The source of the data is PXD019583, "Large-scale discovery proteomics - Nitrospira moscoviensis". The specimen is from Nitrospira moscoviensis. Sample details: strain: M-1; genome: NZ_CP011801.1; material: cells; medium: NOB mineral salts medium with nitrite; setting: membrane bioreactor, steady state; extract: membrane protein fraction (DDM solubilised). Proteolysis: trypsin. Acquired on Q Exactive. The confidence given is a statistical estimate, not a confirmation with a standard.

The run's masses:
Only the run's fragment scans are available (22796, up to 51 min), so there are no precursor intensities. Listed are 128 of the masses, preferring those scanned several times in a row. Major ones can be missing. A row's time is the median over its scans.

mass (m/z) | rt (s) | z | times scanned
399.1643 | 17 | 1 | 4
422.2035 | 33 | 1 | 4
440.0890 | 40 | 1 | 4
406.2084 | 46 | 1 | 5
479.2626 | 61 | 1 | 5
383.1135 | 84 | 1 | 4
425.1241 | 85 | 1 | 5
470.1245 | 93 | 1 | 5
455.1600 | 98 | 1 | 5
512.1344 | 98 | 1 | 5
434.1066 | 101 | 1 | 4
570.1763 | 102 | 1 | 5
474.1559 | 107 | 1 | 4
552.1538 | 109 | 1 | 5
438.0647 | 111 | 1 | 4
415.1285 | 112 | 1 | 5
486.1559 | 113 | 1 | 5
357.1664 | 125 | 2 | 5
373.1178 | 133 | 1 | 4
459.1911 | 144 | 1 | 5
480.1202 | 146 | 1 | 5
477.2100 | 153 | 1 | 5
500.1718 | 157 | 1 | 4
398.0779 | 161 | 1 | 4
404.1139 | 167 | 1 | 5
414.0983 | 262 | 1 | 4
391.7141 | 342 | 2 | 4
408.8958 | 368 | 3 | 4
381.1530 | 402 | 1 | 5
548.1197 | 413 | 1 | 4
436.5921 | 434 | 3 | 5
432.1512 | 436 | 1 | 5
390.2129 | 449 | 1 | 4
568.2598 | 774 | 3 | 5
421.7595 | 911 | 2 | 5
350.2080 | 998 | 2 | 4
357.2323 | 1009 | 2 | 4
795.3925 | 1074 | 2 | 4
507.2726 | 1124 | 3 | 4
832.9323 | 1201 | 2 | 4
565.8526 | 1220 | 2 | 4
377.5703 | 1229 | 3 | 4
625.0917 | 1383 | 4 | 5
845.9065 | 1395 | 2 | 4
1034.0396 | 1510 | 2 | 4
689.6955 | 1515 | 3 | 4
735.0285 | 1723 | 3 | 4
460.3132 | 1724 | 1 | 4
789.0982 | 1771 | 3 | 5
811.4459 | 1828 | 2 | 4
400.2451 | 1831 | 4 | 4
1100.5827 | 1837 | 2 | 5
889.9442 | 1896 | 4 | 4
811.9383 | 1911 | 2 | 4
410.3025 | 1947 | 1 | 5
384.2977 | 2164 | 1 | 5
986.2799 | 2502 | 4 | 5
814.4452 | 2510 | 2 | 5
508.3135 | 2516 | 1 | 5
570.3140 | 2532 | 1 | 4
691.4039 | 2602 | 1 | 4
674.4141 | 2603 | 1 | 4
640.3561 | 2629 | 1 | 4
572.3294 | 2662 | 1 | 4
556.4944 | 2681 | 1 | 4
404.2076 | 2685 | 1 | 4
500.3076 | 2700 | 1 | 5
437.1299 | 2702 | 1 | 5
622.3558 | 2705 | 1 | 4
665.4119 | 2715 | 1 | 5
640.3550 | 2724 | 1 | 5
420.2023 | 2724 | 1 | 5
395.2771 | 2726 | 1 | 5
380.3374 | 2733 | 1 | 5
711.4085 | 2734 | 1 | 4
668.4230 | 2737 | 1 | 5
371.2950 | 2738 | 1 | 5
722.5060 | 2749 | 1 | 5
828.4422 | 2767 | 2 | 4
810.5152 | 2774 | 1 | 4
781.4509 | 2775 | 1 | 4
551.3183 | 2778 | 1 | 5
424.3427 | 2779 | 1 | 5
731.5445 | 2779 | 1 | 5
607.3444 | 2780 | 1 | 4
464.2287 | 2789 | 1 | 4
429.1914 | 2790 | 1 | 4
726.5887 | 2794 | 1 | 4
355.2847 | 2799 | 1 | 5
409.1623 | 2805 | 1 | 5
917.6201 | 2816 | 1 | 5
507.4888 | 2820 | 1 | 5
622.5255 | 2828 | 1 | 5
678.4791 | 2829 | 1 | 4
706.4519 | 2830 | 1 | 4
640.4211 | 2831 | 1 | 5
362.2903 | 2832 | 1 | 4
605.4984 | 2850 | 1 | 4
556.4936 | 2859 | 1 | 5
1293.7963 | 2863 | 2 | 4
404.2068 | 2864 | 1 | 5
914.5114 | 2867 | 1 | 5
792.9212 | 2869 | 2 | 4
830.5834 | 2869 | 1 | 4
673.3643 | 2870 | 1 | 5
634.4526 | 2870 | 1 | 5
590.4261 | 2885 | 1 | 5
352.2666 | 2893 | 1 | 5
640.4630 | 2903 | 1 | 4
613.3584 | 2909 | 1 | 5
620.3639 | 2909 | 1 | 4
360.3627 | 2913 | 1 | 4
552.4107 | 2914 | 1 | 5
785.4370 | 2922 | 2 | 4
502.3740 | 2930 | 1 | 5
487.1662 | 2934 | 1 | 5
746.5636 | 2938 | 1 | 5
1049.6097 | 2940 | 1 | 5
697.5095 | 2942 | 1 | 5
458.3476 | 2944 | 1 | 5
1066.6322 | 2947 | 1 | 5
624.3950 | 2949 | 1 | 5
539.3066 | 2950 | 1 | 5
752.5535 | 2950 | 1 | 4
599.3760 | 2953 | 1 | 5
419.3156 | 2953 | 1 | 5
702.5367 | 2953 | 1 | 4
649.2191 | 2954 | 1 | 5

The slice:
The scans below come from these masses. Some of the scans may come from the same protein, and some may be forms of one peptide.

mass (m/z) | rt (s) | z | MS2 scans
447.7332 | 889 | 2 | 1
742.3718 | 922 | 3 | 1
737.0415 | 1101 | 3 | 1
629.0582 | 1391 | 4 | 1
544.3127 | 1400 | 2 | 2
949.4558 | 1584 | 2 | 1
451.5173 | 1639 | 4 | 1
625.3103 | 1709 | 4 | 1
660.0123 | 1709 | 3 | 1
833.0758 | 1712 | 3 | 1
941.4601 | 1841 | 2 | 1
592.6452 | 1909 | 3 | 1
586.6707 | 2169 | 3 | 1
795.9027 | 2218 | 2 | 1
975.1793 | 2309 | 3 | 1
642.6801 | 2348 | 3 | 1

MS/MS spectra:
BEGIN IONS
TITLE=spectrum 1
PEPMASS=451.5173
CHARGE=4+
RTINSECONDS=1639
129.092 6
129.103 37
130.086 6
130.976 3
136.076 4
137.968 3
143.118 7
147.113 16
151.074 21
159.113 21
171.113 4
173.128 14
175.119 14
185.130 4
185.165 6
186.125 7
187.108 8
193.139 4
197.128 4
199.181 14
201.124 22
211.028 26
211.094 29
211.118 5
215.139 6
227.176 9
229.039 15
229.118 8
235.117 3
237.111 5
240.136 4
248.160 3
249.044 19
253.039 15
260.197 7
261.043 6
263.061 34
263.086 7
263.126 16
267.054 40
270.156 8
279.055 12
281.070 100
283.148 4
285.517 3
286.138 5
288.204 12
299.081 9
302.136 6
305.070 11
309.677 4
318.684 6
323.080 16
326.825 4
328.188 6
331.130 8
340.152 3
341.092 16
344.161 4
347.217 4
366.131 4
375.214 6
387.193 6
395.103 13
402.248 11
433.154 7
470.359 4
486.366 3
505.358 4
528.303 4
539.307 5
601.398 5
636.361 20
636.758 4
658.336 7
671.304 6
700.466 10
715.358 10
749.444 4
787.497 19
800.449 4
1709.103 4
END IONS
Peaks accounted for:
y1 +R	175.119
y4 +GVA	402.248
y5 +H	539.307
y5(2+)	270.156
y6 +P	636.361
y6(2+)	318.684
y7 +L	749.444
b3 +ARF	375.214
b6 +PAD	658.336
b7 +G	715.358
b2-NH3	211.118
a3	347.217
Plausible peptides:
#1 ARFPADGLLLLPHGVAR	0.90
Protein: Transmembrane protein (NITMOv2_0427, A0A0K2G7D0)

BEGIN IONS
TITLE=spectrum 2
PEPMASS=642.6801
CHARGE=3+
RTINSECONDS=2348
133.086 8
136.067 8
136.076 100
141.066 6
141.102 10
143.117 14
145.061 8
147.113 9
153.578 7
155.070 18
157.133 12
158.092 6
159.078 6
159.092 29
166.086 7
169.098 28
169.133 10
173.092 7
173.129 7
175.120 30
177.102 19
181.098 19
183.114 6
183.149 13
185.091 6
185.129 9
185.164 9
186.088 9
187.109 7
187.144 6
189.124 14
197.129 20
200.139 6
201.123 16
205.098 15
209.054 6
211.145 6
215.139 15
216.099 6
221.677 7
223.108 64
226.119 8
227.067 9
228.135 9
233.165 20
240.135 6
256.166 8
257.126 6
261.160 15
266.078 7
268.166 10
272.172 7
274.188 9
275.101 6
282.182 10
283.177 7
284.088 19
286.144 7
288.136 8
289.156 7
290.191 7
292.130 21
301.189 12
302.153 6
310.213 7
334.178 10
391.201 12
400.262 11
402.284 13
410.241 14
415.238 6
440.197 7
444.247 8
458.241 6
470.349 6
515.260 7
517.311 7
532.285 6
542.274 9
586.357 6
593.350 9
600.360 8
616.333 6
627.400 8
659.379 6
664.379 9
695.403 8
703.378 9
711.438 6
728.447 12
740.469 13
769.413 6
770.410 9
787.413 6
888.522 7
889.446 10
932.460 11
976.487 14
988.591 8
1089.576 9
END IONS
Peaks accounted for:
y1 +K	147.113
y3 +VR	402.284
y4 +D	517.311
y6 +AD	703.378
y7 +W	889.446
y8 +S	976.487
y9 +L	1089.576
b2 +YQ	292.130
b2-NH3	275.101
imm(Y)	136.076
imm(W)	159.092
Plausible peptides:
#1 YQLFATLLSWADDVRK	0.99
Protein: Pyruvate, phosphate dikinase (ppdK, A0A0K2GF53)

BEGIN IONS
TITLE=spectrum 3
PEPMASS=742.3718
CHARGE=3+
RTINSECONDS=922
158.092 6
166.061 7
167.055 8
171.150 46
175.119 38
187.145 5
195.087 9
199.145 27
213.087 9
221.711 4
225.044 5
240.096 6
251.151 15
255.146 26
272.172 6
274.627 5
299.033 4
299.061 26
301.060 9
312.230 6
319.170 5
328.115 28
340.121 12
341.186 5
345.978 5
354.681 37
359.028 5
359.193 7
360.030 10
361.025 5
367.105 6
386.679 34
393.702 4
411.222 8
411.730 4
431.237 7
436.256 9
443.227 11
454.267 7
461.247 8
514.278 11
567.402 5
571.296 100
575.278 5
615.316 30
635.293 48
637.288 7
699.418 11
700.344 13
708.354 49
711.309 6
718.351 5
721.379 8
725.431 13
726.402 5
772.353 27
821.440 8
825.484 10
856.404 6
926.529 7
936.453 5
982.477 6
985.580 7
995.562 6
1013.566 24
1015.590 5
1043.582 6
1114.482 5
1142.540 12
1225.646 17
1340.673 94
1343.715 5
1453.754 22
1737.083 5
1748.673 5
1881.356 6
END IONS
Peaks accounted for:
y1 +R	175.119
y4 +NAA	431.237
y6 +GM[+15.9949]	635.293
y7 +H	772.353
y7(2+)	386.679
y8(2+) +I	443.227
b2 +VV	199.145
b3 +L	312.230
b5 +VR	567.402
b7 +EE	825.484
b8 +T	926.529
b9 +S	1013.566
b11 +PD	1225.646
b12 +D	1340.673
b13 +I	1453.754
y1-NH3	158.092
y5-CH4SO	514.278
y6-CH4SO	571.296
y7-CH4SO	708.354
y7-CH4SO(2+)	354.681
y8-CH4SO	821.440
y8-CH4SO(2+)	411.222
b9-H2O	995.562
a2	171.150
int(HG)	195.087
int(PD)	213.087
int(IH)	251.151
int(PDD)	328.115
Plausible peptides:
#1 VVLVREETSPDDIHGM[+15.9949]NAAR	0.99
Protein: Pyruvate, phosphate dikinase (ppdK, A0A0K2GF53)

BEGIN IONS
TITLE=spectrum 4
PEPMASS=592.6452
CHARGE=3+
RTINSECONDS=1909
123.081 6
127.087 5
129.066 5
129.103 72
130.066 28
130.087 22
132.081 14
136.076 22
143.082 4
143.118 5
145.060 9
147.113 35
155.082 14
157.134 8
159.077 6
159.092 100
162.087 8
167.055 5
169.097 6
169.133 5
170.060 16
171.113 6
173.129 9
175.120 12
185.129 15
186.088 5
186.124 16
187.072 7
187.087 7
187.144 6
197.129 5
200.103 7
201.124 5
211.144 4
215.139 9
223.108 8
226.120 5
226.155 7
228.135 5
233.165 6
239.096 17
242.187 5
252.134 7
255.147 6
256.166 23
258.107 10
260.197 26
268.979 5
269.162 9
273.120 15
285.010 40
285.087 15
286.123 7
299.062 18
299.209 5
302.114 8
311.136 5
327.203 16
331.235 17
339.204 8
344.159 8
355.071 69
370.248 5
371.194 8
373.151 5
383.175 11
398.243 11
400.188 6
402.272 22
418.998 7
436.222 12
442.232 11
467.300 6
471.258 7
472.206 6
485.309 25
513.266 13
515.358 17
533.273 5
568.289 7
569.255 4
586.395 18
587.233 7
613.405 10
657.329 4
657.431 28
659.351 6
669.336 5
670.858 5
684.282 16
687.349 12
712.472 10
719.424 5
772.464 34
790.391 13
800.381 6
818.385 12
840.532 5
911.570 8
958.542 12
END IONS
Peaks accounted for:
y1 +K	147.113
y2 +L	260.197
y3 +A	331.235
y4 +A	402.272
y5 +L	515.358
y6 +A	586.395
y7 +A	657.431
y8 +D	772.464
y9 +W	958.542
y13(2+)	670.858
b2 +GK	186.124
b4 +SY	436.222
b5 +P	533.273
b7 +PG	687.349
b8 +M	818.385
y1-H2O	129.103
y1-NH3	130.087
y2-H2O	242.187
y9-NH3(2+)	471.258
b2-NH3	169.097
b3-H2O	255.147
b7-H2O	669.336
b8-H2O	800.381
a7	659.351
a8	790.391
int(PPG)	252.134
int(AAL)	256.166
int(DAA)	258.107
int(PGM)	286.123
int(AALA)	327.203
int(DAAL)	371.194
int(WDA)	373.151
int(PPGM)	383.175
int(PGMW)	472.206
int(PPGMW)	569.255
int(PGMWD)	587.233
int(PPGMWD)	684.282
imm(Y)	136.076
imm(W)	159.092
Plausible peptides:
#1 GKSYPPGMWDAALAALK	0.99
Protein: Pyruvate, phosphate dikinase (ppdK, A0A0K2GF53)

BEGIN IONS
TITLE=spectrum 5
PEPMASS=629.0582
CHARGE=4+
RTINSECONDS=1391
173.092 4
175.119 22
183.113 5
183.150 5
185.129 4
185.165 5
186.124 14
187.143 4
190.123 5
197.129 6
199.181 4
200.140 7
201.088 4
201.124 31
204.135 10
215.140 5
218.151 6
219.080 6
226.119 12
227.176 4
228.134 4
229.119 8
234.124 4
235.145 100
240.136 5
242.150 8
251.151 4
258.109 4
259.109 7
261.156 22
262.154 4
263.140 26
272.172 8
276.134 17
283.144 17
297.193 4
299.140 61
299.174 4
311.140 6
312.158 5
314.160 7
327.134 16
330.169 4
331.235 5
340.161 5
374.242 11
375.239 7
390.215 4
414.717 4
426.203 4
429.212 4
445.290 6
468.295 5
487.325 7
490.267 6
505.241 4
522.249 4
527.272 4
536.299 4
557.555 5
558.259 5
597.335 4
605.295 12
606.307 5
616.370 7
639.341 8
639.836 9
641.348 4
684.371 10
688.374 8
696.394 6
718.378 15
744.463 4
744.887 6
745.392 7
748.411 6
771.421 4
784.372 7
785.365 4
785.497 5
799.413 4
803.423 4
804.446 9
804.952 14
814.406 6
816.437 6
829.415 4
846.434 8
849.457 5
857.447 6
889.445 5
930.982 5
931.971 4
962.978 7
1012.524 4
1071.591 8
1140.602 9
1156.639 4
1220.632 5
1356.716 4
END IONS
Peaks accounted for:
y2 +GK	204.135
y3 +G	261.156
y4 +L	374.242
y5 +L	487.325
y6 +E	616.370
y7 +K	744.463
y12	1220.632
y16(2+)	803.423
y18(2+) +GD	889.445
y19(2+) +F	962.978
b2 +YV	263.140
b3 +Y	426.203
y2-H2O	186.124
y12-CH4SO	1156.639
y14-CH4SO	1356.716
y16-CH4SO(2+)	771.421
y18-CH4SO(2+)	857.447
y19-CH4SO(2+)	930.982
a2	235.145
int(LGG)	228.134
int(AEG)	258.109
Plausible peptides:
#1 YVYYFGDGKAEGASNM[+15.9949]KELLGGK	0.99
Protein: Pyruvate, phosphate dikinase (ppdK, A0A0K2GF53)

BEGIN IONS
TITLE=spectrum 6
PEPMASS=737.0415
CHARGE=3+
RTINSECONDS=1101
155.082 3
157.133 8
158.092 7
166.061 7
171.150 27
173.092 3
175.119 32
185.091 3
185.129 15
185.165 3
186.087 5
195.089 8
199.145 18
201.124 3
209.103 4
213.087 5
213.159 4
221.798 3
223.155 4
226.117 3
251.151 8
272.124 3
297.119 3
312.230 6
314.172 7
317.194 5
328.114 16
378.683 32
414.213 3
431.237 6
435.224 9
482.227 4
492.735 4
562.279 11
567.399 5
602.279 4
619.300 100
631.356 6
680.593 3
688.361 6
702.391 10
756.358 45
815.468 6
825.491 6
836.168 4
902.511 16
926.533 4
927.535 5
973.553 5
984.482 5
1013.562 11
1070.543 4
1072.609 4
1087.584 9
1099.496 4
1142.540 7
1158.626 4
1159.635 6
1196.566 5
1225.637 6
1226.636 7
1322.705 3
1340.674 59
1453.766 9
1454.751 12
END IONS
Relative to scan 3, this peptide measures about 15.99 Da lighter. Shared peaks include that scan's b7, b8, b9, b11, b12, b13, y1 and y4. Moved by the same mass, divided by the ion's charge: that scan's y6 to 619.300, y7 to 756.358, y7(2+) to 378.683, y8(2+) to 435.224.
Peaks accounted for:
y1 +R	175.119
y3 +AA	317.194
y4 +N	431.237
y5 +M	562.279
y6 +G	619.300
y7 +H	756.358
y7(2+)	378.683
y8(2+) +I	435.224
y9(2+) +D	492.735
y10 +D	1099.496
b2 +VV	199.145
b3 +L	312.230
b5 +VR	567.399
b7 +EE	825.491
b8 +T	926.533
b9 +S	1013.562
b11 +PD	1225.637
b12 +D	1340.674
b13 +I	1453.766
y1-NH3	158.092
y4-NH3	414.213
y6-NH3	602.279
a2	171.150
int(SP)	185.091
int(VL-CO)	185.165
int(NA)	186.087
int(HG)	195.089
int(PD)	213.087
int(VL)	213.159
int(IH-CO)	223.155
int(IH)	251.151
int(PDD)	328.114
b11 13C	1226.636
Plausible peptides:
#1 VVLVREETSPDDIHGMNAAR	0.99
Protein: Pyruvate, phosphate dikinase (ppdK, A0A0K2GF53)

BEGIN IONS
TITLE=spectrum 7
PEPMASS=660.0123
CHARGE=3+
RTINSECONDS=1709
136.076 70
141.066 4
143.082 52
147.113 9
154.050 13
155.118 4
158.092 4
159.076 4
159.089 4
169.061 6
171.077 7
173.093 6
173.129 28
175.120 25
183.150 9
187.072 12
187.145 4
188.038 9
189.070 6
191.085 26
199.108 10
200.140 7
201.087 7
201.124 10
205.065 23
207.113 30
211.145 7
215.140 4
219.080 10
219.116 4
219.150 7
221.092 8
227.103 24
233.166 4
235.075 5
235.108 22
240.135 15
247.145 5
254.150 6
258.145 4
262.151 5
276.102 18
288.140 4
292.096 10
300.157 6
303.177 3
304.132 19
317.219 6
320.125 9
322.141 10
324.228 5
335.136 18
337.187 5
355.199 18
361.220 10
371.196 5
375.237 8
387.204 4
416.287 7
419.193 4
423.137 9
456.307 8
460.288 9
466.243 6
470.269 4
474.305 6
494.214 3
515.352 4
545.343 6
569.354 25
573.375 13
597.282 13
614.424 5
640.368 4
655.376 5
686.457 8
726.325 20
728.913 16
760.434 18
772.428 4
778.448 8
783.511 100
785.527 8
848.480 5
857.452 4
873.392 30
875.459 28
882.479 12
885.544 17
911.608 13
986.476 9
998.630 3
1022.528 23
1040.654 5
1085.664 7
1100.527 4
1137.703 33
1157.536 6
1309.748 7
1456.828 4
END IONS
Peaks accounted for:
y1 +R	175.120
y3 +SV	361.220
y4 +V	460.288
y5 +L	573.375
y6 +L	686.457
y7 +P	783.511
y8 +K	911.608
y8(2+)	456.307
y9 +E	1040.654
y10 +P	1137.703
y10(2+)	569.354
y12 +GD	1309.748
y12(2+)	655.376
y13 +F	1456.828
y13(2+)	728.913
y14(2+) +V	778.448
b2 +SM	219.080
b3 +G	276.102
b4 +M[+15.9949]	423.137
y1-NH3	158.092
a2	191.085
int(GM[+15.9949]V)	304.132
int(FGD)	320.125
int(PLL)	324.228
int(PEK-H2O)	337.187
int(PEK)	355.199
int(VFGD)	419.193
Plausible peptides:
#1 SMGM[+15.9949]VFGDPEKPLLVSVR	0.50
#2 SM[+15.9949]GMVFGDPEKPLLVSVR	0.45
Positional isomers that this scan does not fully resolve.
Protein: Pyruvate, phosphate dikinase (ppdK, A0A0K2GF53)
Looks chimeric with: YASLGDVVVVAVK (2+, m/z 660.38): y1 147.113, b2 235.108, y3 317.219, b3 322.141, y4 416.287, y6 614.424, y9 885.544, y10 998.630, y11 1085.664

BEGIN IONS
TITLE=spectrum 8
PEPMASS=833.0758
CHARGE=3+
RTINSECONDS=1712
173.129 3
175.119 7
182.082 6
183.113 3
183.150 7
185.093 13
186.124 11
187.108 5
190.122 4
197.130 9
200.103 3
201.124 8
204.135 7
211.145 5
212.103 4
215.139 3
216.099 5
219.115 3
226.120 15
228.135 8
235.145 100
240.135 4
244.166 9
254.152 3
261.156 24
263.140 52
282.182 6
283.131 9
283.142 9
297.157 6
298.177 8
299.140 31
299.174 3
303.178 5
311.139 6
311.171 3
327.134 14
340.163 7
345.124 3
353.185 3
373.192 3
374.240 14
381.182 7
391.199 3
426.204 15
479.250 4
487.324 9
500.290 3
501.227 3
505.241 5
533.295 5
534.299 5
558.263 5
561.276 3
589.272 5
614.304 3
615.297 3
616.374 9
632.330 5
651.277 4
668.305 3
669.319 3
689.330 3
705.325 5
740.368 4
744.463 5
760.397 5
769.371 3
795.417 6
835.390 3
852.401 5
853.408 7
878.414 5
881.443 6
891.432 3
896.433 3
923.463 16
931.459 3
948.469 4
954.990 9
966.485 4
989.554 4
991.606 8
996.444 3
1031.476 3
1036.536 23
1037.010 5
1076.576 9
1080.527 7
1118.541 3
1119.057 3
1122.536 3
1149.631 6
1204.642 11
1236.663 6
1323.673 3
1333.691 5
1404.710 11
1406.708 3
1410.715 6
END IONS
Against scan 5, the neutral mass is about 16.00 Da lighter. Shared peaks include that scan's b2, b3, y2, y3, y4, y5, y6 and y7. Moved by the same mass, divided by the ion's charge: scan 5's y12 to 1204.642, y16(2+) to 795.417, y18(2+) to 881.443, y19(2+) to 954.990.
Peaks accounted for:
y2 +GK	204.135
y3 +G	261.156
y4 +L	374.240
y5 +L	487.324
y5(2+)	244.166
y6 +E	616.374
y7 +K	744.463
y9 +NM	989.554
y10 +S	1076.576
y12 +GA	1204.642
y13 +E	1333.691
y14 +A	1404.710
y16(2+) +GK	795.417
y18(2+) +GD	881.443
y19(2+) +F	954.990
b2 +YV	263.140
b3 +Y	426.204
b4 +Y	589.272
y2-H2O	186.124
y2-NH3	187.108
a2	235.145
a4	561.276
int(GAS)	216.099
int(LGG)	228.135
int(YF-CO)	283.142
int(YY-CO)	299.140
int(YF)	311.139
int(YY)	327.134
Plausible peptides:
#1 YVYYFGDGKAEGASNMKELLGGK	0.99
Protein: Pyruvate, phosphate dikinase (ppdK, A0A0K2GF53)

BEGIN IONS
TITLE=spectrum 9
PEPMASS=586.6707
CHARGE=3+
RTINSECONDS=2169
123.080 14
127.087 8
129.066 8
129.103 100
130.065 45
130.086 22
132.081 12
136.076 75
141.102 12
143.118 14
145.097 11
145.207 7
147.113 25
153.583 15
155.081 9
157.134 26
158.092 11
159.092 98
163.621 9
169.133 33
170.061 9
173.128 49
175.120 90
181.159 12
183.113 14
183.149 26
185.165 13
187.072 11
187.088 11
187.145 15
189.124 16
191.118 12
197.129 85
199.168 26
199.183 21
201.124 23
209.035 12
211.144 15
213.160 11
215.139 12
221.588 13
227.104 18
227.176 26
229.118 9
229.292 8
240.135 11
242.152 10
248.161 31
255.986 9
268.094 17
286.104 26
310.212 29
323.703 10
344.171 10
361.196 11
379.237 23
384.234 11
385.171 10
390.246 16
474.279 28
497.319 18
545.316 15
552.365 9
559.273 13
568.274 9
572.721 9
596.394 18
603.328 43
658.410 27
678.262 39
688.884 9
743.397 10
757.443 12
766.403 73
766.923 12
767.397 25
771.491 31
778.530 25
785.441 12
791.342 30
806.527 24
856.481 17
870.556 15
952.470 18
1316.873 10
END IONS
Peaks accounted for:
y1 +R	175.120
y2 +W	361.196
y3 +L	474.279
y4 +E	603.328
y5 +Y	766.403
y6 +W	952.470
b2 +IL	227.176
b4 +NR	497.319
b5 +V	596.394
b7 +PL	806.527
y1-NH3	158.092
y2-NH3	344.171
a2	199.183
a7	778.530
int(VPL)	310.212
int(LNR)	384.234
imm(Y)	136.076
imm(W)	159.092
Plausible peptides:
#1 ILNRVPLWYELWR	0.99
Protein: Putative Efflux transporter, membrane fusion protein (NITMOv2_4292, A0A0K2GIH5)

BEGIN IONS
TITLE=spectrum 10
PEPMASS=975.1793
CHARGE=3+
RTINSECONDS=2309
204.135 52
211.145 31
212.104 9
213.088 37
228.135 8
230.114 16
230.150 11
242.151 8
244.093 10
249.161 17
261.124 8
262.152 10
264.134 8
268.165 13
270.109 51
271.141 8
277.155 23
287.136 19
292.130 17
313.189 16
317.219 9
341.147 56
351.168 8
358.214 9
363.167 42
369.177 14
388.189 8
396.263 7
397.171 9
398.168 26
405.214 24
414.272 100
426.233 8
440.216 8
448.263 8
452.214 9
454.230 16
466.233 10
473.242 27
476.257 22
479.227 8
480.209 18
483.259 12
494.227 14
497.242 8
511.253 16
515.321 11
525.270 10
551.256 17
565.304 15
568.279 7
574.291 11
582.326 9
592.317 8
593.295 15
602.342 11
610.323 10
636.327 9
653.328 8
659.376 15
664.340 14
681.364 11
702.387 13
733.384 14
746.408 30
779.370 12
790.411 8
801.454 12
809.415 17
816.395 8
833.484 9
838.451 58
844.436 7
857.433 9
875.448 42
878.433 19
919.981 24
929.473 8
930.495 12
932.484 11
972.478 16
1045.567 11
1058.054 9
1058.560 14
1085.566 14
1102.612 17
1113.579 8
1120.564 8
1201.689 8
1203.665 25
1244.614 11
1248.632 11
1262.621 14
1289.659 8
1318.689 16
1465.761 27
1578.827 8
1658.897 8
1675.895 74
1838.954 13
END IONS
Peaks accounted for:
y2 +GK	204.135
y3 +L	317.219
y4 +P	414.272
y5 +T	515.321
y7 +GS	659.376
y8 +S	746.408
y9 +E	875.448
y11 +KV	1102.612
y12 +T	1203.665
y13 +D	1318.689
y14 +F	1465.761
y14(2+)	733.384
y15 +I	1578.827
y16 +P	1675.895
y16(2+)	838.451
y17 +Y	1838.954
y17(2+)	919.981
y19(2+) +YL	1058.054
b4	369.177
b5 +Q	497.242
b6 +L	610.323
b7 +A	681.364
b8 +Q	809.415
b9 +Y	972.478
b10 +L	1085.566
b11 +Y	1248.632
y4-H2O	396.263
y5-H2O(2+)	249.161
y9-H2O	857.433
y20-NH3(2+)	1113.579
b4-H2O	351.168
b5-H2O	479.227
b5-NH3	480.209
b6-H2O	592.317
b6-NH3	593.295
b7-NH3	664.340
a6	582.326
int(PI)	211.145
int(PD)	213.088
int(TK)	230.150
int(QL)	242.151
int(DQ)	244.093
int(YP)	261.124
int(QY-CO)	264.134
int(PLG)	268.165
int(GPD)	270.109
int(YL)	277.155
int(QY)	292.130
int(QLA)	313.189
int(PDQ)	341.147
int(PIF)	358.214
int(AQY)	363.167
int(GPDQ)	398.168
int(QYL)	405.214
int(YLY)	440.216
int(PDQL)	454.230
int(PIFD)	473.242
int(PDQLA)	525.270
int(QYLY)	568.279
int(PIFDT)	574.291
int(PDQLAQ)	653.328
int(PIFDTK)	702.387
y19(2+) 13C	1058.560
Plausible peptides:
#1 VGPDQLAQYLYPIFDTKVESGSTPLGK	0.99
Protein: Pyruvate, phosphate dikinase (ppdK, A0A0K2GF53)

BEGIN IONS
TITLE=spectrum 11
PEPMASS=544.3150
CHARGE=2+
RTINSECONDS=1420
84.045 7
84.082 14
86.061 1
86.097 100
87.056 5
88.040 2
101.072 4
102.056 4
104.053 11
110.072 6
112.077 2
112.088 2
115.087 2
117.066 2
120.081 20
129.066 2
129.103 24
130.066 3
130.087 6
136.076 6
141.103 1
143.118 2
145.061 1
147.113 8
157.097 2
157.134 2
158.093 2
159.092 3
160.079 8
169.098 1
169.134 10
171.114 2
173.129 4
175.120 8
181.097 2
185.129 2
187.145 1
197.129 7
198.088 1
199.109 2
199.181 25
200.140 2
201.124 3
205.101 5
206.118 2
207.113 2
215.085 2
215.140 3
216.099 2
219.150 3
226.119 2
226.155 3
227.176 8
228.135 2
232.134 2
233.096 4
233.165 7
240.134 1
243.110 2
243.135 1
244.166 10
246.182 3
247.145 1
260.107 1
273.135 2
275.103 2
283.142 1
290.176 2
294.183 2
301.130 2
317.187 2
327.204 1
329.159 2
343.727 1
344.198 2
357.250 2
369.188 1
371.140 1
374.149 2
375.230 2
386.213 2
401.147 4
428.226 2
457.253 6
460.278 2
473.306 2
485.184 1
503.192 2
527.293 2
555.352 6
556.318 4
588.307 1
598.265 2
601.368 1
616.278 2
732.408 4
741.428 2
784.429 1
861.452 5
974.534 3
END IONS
Peaks accounted for:
y1 +K	147.113
y2 +V	246.182
y4 +NL	473.306
y5 +Q	601.368
y6 +M	732.408
y7 +E	861.452
y8 +L	974.534
b2 +IL	227.176
y1-H2O	129.103
y1-NH3	130.087
a2	199.181
int(NLV)	327.204
int(MQN)	374.149
int(EMQN)	503.192
imm(E-H2O)	84.045
imm(K-NH3)	84.082
imm(L/I)	86.097
imm(N)	87.056
imm(Q)	101.072
imm(E)	102.056
imm(M)	104.053
Plausible peptides:
#1 ILEMQNLVK	0.99
Protein: Putative Efflux transporter, membrane fusion protein (NITMOv2_4292, A0A0K2GIH5)

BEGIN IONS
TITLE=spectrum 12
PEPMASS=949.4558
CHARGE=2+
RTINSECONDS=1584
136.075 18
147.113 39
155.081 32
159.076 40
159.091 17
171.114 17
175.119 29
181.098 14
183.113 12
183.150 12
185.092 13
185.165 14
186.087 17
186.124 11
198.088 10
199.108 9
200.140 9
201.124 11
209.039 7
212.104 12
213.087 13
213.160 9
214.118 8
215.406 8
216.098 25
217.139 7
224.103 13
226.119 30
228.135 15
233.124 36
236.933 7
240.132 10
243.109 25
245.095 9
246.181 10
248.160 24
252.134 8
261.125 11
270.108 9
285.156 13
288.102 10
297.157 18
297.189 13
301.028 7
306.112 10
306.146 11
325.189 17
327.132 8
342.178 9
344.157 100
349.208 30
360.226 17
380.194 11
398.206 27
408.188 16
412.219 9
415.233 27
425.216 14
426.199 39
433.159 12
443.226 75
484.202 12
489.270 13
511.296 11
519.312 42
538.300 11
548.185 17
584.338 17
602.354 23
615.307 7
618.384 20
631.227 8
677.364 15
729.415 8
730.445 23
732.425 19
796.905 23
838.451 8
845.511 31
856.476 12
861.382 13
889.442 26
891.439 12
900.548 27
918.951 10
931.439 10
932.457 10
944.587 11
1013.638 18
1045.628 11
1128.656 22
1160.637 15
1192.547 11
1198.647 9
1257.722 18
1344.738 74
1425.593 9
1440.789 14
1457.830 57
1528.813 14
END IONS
Peaks accounted for:
y1 +K	147.113
y2 +T	248.160
y3 +T	349.208
y5 +GL	519.312
y6 +V	618.384
y7 +N	732.425
y8 +L	845.511
y9 +V	944.587
y10 +T	1045.628
y15(2+)	796.905
b2 +AS	159.076
b3 +M[+15.9949]	306.112
y15-CH4SO	1528.813
b3-H2O	288.102
Plausible peptides:
#1 ASM[+15.9949]PGMM[+15.9949]DTVLNVGLTTK	0.65
#2 ASM[+15.9949]PGM[+15.9949]MDTVLNVGLTTK	0.30
Positional isomers that this scan does not fully resolve.
Protein: Pyruvate, phosphate dikinase (ppdK, A0A0K2GF53)

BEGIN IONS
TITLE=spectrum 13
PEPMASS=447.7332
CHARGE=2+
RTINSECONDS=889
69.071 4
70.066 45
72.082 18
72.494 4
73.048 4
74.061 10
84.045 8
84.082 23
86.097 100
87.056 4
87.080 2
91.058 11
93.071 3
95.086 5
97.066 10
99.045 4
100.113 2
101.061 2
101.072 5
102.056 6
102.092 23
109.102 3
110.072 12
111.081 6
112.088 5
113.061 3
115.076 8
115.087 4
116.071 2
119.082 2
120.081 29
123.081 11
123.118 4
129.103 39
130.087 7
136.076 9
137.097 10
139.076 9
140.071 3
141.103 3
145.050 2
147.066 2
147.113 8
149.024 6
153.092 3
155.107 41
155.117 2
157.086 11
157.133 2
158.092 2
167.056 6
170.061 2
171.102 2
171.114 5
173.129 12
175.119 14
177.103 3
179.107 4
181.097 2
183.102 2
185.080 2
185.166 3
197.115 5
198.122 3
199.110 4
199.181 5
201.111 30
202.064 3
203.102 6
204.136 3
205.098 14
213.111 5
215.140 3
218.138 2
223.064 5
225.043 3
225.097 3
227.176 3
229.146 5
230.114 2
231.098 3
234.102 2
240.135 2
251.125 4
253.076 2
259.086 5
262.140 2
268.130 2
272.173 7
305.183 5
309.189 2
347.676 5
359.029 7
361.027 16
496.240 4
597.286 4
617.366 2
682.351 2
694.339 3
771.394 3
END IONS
Peaks accounted for:
y1 +K	147.113
y2 +D	262.140
y4 +SF	496.240
y5 +T	597.286
y6 +P	694.339
y6(2+)	347.676
y1-H2O	129.103
y1-NH3	130.087
a2	173.129
imm(P)	70.066
imm(T)	74.061
imm(K-NH3)	84.082
imm(L/I)	86.097
imm(F)	120.081
Plausible peptides:
#1 LSPTSFDK	0.95
Protein: Putative Efflux transporter, membrane fusion protein (NITMOv2_4292, A0A0K2GIH5)

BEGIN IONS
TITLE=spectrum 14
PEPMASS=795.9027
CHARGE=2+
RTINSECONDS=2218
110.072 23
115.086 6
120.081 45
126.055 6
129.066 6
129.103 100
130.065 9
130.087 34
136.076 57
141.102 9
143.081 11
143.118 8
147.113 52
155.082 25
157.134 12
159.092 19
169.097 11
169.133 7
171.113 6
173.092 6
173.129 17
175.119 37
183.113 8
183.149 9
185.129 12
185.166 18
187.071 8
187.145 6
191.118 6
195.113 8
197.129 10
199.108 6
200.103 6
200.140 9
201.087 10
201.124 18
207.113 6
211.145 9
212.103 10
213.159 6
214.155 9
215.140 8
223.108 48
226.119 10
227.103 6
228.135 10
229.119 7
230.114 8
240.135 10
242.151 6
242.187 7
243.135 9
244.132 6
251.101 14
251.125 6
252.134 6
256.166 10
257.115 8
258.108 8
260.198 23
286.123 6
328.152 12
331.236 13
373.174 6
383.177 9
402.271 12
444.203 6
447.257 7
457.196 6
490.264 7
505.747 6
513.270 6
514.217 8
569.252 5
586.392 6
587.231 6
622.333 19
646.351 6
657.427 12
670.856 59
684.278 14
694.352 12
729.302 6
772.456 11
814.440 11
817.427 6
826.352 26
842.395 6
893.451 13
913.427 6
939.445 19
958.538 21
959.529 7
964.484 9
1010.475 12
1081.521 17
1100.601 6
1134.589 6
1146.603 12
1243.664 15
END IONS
Relative to scan 4, this peptide measures about 185.12 Da lighter. The peaks in common include scan 4's y2, y3, y4, y6, y7, y8, y9 and y13(2+). Shifted by that mass: that scan's b4 to 251.101 (b2 here).
Peaks accounted for:
y1 +K	147.113
y2 +L	260.198
y3 +A	331.236
y4 +A	402.271
y6 +AL	586.392
y7 +A	657.427
y8 +D	772.456
y9 +W	958.538
y11 +GM	1146.603
y12 +P	1243.664
y12(2+)	622.333
y13(2+) +P	670.856
b2 +SY	251.101
y1-H2O	129.103
y1-NH3	130.087
y2-H2O	242.187
a2	223.108
int(PPG)	252.134
int(AAL)	256.166
int(DAA)	258.108
int(PGM)	286.123
int(PPGM)	383.177
int(PPGMW)	569.252
int(PGMWD)	587.231
int(PPGMWD)	684.278
imm(Y)	136.076
imm(W)	159.092
Plausible peptides:
#1 SYPPGMWDAALAALK	0.99
Protein: Pyruvate, phosphate dikinase (ppdK, A0A0K2GF53)

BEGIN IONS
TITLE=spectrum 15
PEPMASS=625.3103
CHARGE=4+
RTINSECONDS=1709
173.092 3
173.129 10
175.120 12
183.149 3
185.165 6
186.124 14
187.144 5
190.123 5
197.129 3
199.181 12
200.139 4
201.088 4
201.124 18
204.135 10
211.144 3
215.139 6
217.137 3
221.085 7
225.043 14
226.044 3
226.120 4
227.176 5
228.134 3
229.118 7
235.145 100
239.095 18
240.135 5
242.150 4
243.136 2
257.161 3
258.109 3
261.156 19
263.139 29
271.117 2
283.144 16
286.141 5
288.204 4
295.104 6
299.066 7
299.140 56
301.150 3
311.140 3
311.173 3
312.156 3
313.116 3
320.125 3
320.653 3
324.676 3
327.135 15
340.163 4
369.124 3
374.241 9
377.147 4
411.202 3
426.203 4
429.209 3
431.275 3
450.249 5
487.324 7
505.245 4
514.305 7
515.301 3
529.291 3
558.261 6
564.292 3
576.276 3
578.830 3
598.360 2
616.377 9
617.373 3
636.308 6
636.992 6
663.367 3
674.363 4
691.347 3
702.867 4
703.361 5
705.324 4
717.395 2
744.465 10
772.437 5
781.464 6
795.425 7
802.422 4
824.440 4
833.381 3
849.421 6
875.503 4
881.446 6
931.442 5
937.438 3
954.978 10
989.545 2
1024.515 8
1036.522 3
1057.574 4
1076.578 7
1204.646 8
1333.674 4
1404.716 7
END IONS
Peaks accounted for:
y2 +GK	204.135
y3 +G	261.156
y4 +L	374.241
y5 +L	487.324
y7 +KE	744.465
y8 +M	875.503
y9 +N	989.545
y10 +S	1076.578
y12 +GA	1204.646
y13 +E	1333.674
y14 +A	1404.716
y14(2+)	702.867
y16(2+) +GK	795.425
y18(2+) +GD	881.446
y19(2+) +F	954.978
y19(3+)	636.992
y20(2+) +Y	1036.522
y20(3+)	691.347
b2 +YV	263.139
b3 +Y	426.203
y2-H2O	186.124
y6-H2O	598.360
a2	235.145
int(LGG)	228.134
int(GKA)	257.161
int(AEG)	258.109
int(DGK)	301.150
int(FGD)	320.125
int(FGDG)	377.147
Plausible peptides:
#1 YVYYFGDGKAEGASNMKELLGGK picked at isotope +1	0.99
Protein: Pyruvate, phosphate dikinase (ppdK, A0A0K2GF53)

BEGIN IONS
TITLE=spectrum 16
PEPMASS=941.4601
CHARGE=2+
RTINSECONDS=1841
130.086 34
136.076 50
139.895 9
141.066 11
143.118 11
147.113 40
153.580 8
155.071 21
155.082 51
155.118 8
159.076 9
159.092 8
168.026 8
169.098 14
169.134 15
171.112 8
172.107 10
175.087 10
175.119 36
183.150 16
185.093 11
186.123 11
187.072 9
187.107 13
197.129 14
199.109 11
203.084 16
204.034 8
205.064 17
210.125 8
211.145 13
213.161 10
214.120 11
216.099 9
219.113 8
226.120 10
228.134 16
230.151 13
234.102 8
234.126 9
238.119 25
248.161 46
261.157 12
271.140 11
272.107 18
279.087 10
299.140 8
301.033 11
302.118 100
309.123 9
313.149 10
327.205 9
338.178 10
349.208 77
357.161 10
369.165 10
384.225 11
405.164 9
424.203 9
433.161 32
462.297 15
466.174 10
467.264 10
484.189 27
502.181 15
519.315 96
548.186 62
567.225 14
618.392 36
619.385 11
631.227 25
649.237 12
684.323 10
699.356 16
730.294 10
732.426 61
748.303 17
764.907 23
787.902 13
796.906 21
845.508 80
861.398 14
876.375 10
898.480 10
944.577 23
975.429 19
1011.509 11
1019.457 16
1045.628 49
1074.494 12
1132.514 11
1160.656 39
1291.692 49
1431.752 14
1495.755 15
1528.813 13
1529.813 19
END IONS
Peaks accounted for:
y1 +K	147.113
y2 +T	248.161
y3 +T	349.208
y4 +L	462.297
y5 +G	519.315
y6 +V	618.392
y7 +N	732.426
y8 +L	845.508
y9 +V	944.577
y10 +T	1045.628
y11 +D	1160.656
y12 +M	1291.692
y14 +GM[+15.9949]	1495.755
y15(2+) +P	796.906
b2 +AS	159.076
y1-NH3	130.086
y2-H2O	230.151
y14-CH4SO	1431.752
y15-CH4SO	1528.813
y15-CH4SO(2+)	764.907
y15-H2O(2+)	787.902
b2-H2O	141.066
b3-H2O	272.107
b4-H2O	369.165
int(NVG)	271.140
int(PGM[+15.9949])	302.118
int(VLN)	327.205
int(LNVG)	384.225
int(MPGM[+15.9949])	433.161
int(PGM[+15.9949]MD)	548.186
int(PGM[+15.9949]MDT)	649.237
y15-CH4SO 13C	1529.813
Plausible peptides:
#1 ASMPGM[+15.9949]MDTVLNVGLTTK	0.95
Protein: Pyruvate, phosphate dikinase (ppdK, A0A0K2GF53)

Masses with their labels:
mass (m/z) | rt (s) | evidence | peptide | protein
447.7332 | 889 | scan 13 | LSPTSFDK | Putative Efflux transporter, membrane fusion protein (A0A0K2GIH5)
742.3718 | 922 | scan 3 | VVLVREETSPDDIHGM[+15.9949]NAAR | ppdK
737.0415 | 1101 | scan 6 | VVLVREETSPDDIHGMNAAR | ppdK
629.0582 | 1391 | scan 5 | YVYYFGDGKAEGASNM[+15.9949]KELLGGK | ppdK
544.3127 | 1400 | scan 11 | ILEMQNLVK | Putative Efflux transporter, membrane fusion protein (A0A0K2GIH5)
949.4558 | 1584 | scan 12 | ASM[+15.9949]PGMM[+15.9949]DTVLNVGLTTK (site uncertain) | ppdK
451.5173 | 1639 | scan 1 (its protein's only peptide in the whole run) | ARFPADGLLLLPHGVAR | Transmembrane protein (A0A0K2G7D0) (rests on one peptide)
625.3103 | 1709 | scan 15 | YVYYFGDGKAEGASNMKELLGGK picked at isotope +1 | ppdK
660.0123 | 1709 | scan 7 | SMGM[+15.9949]VFGDPEKPLLVSVR (site uncertain) | ppdK
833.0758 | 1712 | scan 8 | YVYYFGDGKAEGASNMKELLGGK | ppdK
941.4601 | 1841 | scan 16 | ASMPGM[+15.9949]MDTVLNVGLTTK | ppdK
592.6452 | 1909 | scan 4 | GKSYPPGMWDAALAALK | ppdK
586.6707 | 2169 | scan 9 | ILNRVPLWYELWR | Putative Efflux transporter, membrane fusion protein (A0A0K2GIH5)
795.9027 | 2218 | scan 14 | SYPPGMWDAALAALK | ppdK
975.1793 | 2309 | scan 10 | VGPDQLAQYLYPIFDTKVESGSTPLGK | ppdK
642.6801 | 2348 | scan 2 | YQLFATLLSWADDVRK | ppdK

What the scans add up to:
- Scans 2, 3, 4, 5, 6, 7, 8, 10, 12, 14, 15 and 16: 8 peptides of Pyruvate, phosphate dikinase (ppdK, A0A0K2GF53). These scans cover residues 5-27, 59-75, 80-97, 102-119, 372-398, 428-447 and 536-551 of its 935 residues.
- Scans 9, 11 and 13: 3 peptides of Putative Efflux transporter, membrane fusion protein (NITMOv2_4292, A0A0K2GIH5). These scans cover residues 162-170, 340-347 and 437-449 of its 478 residues.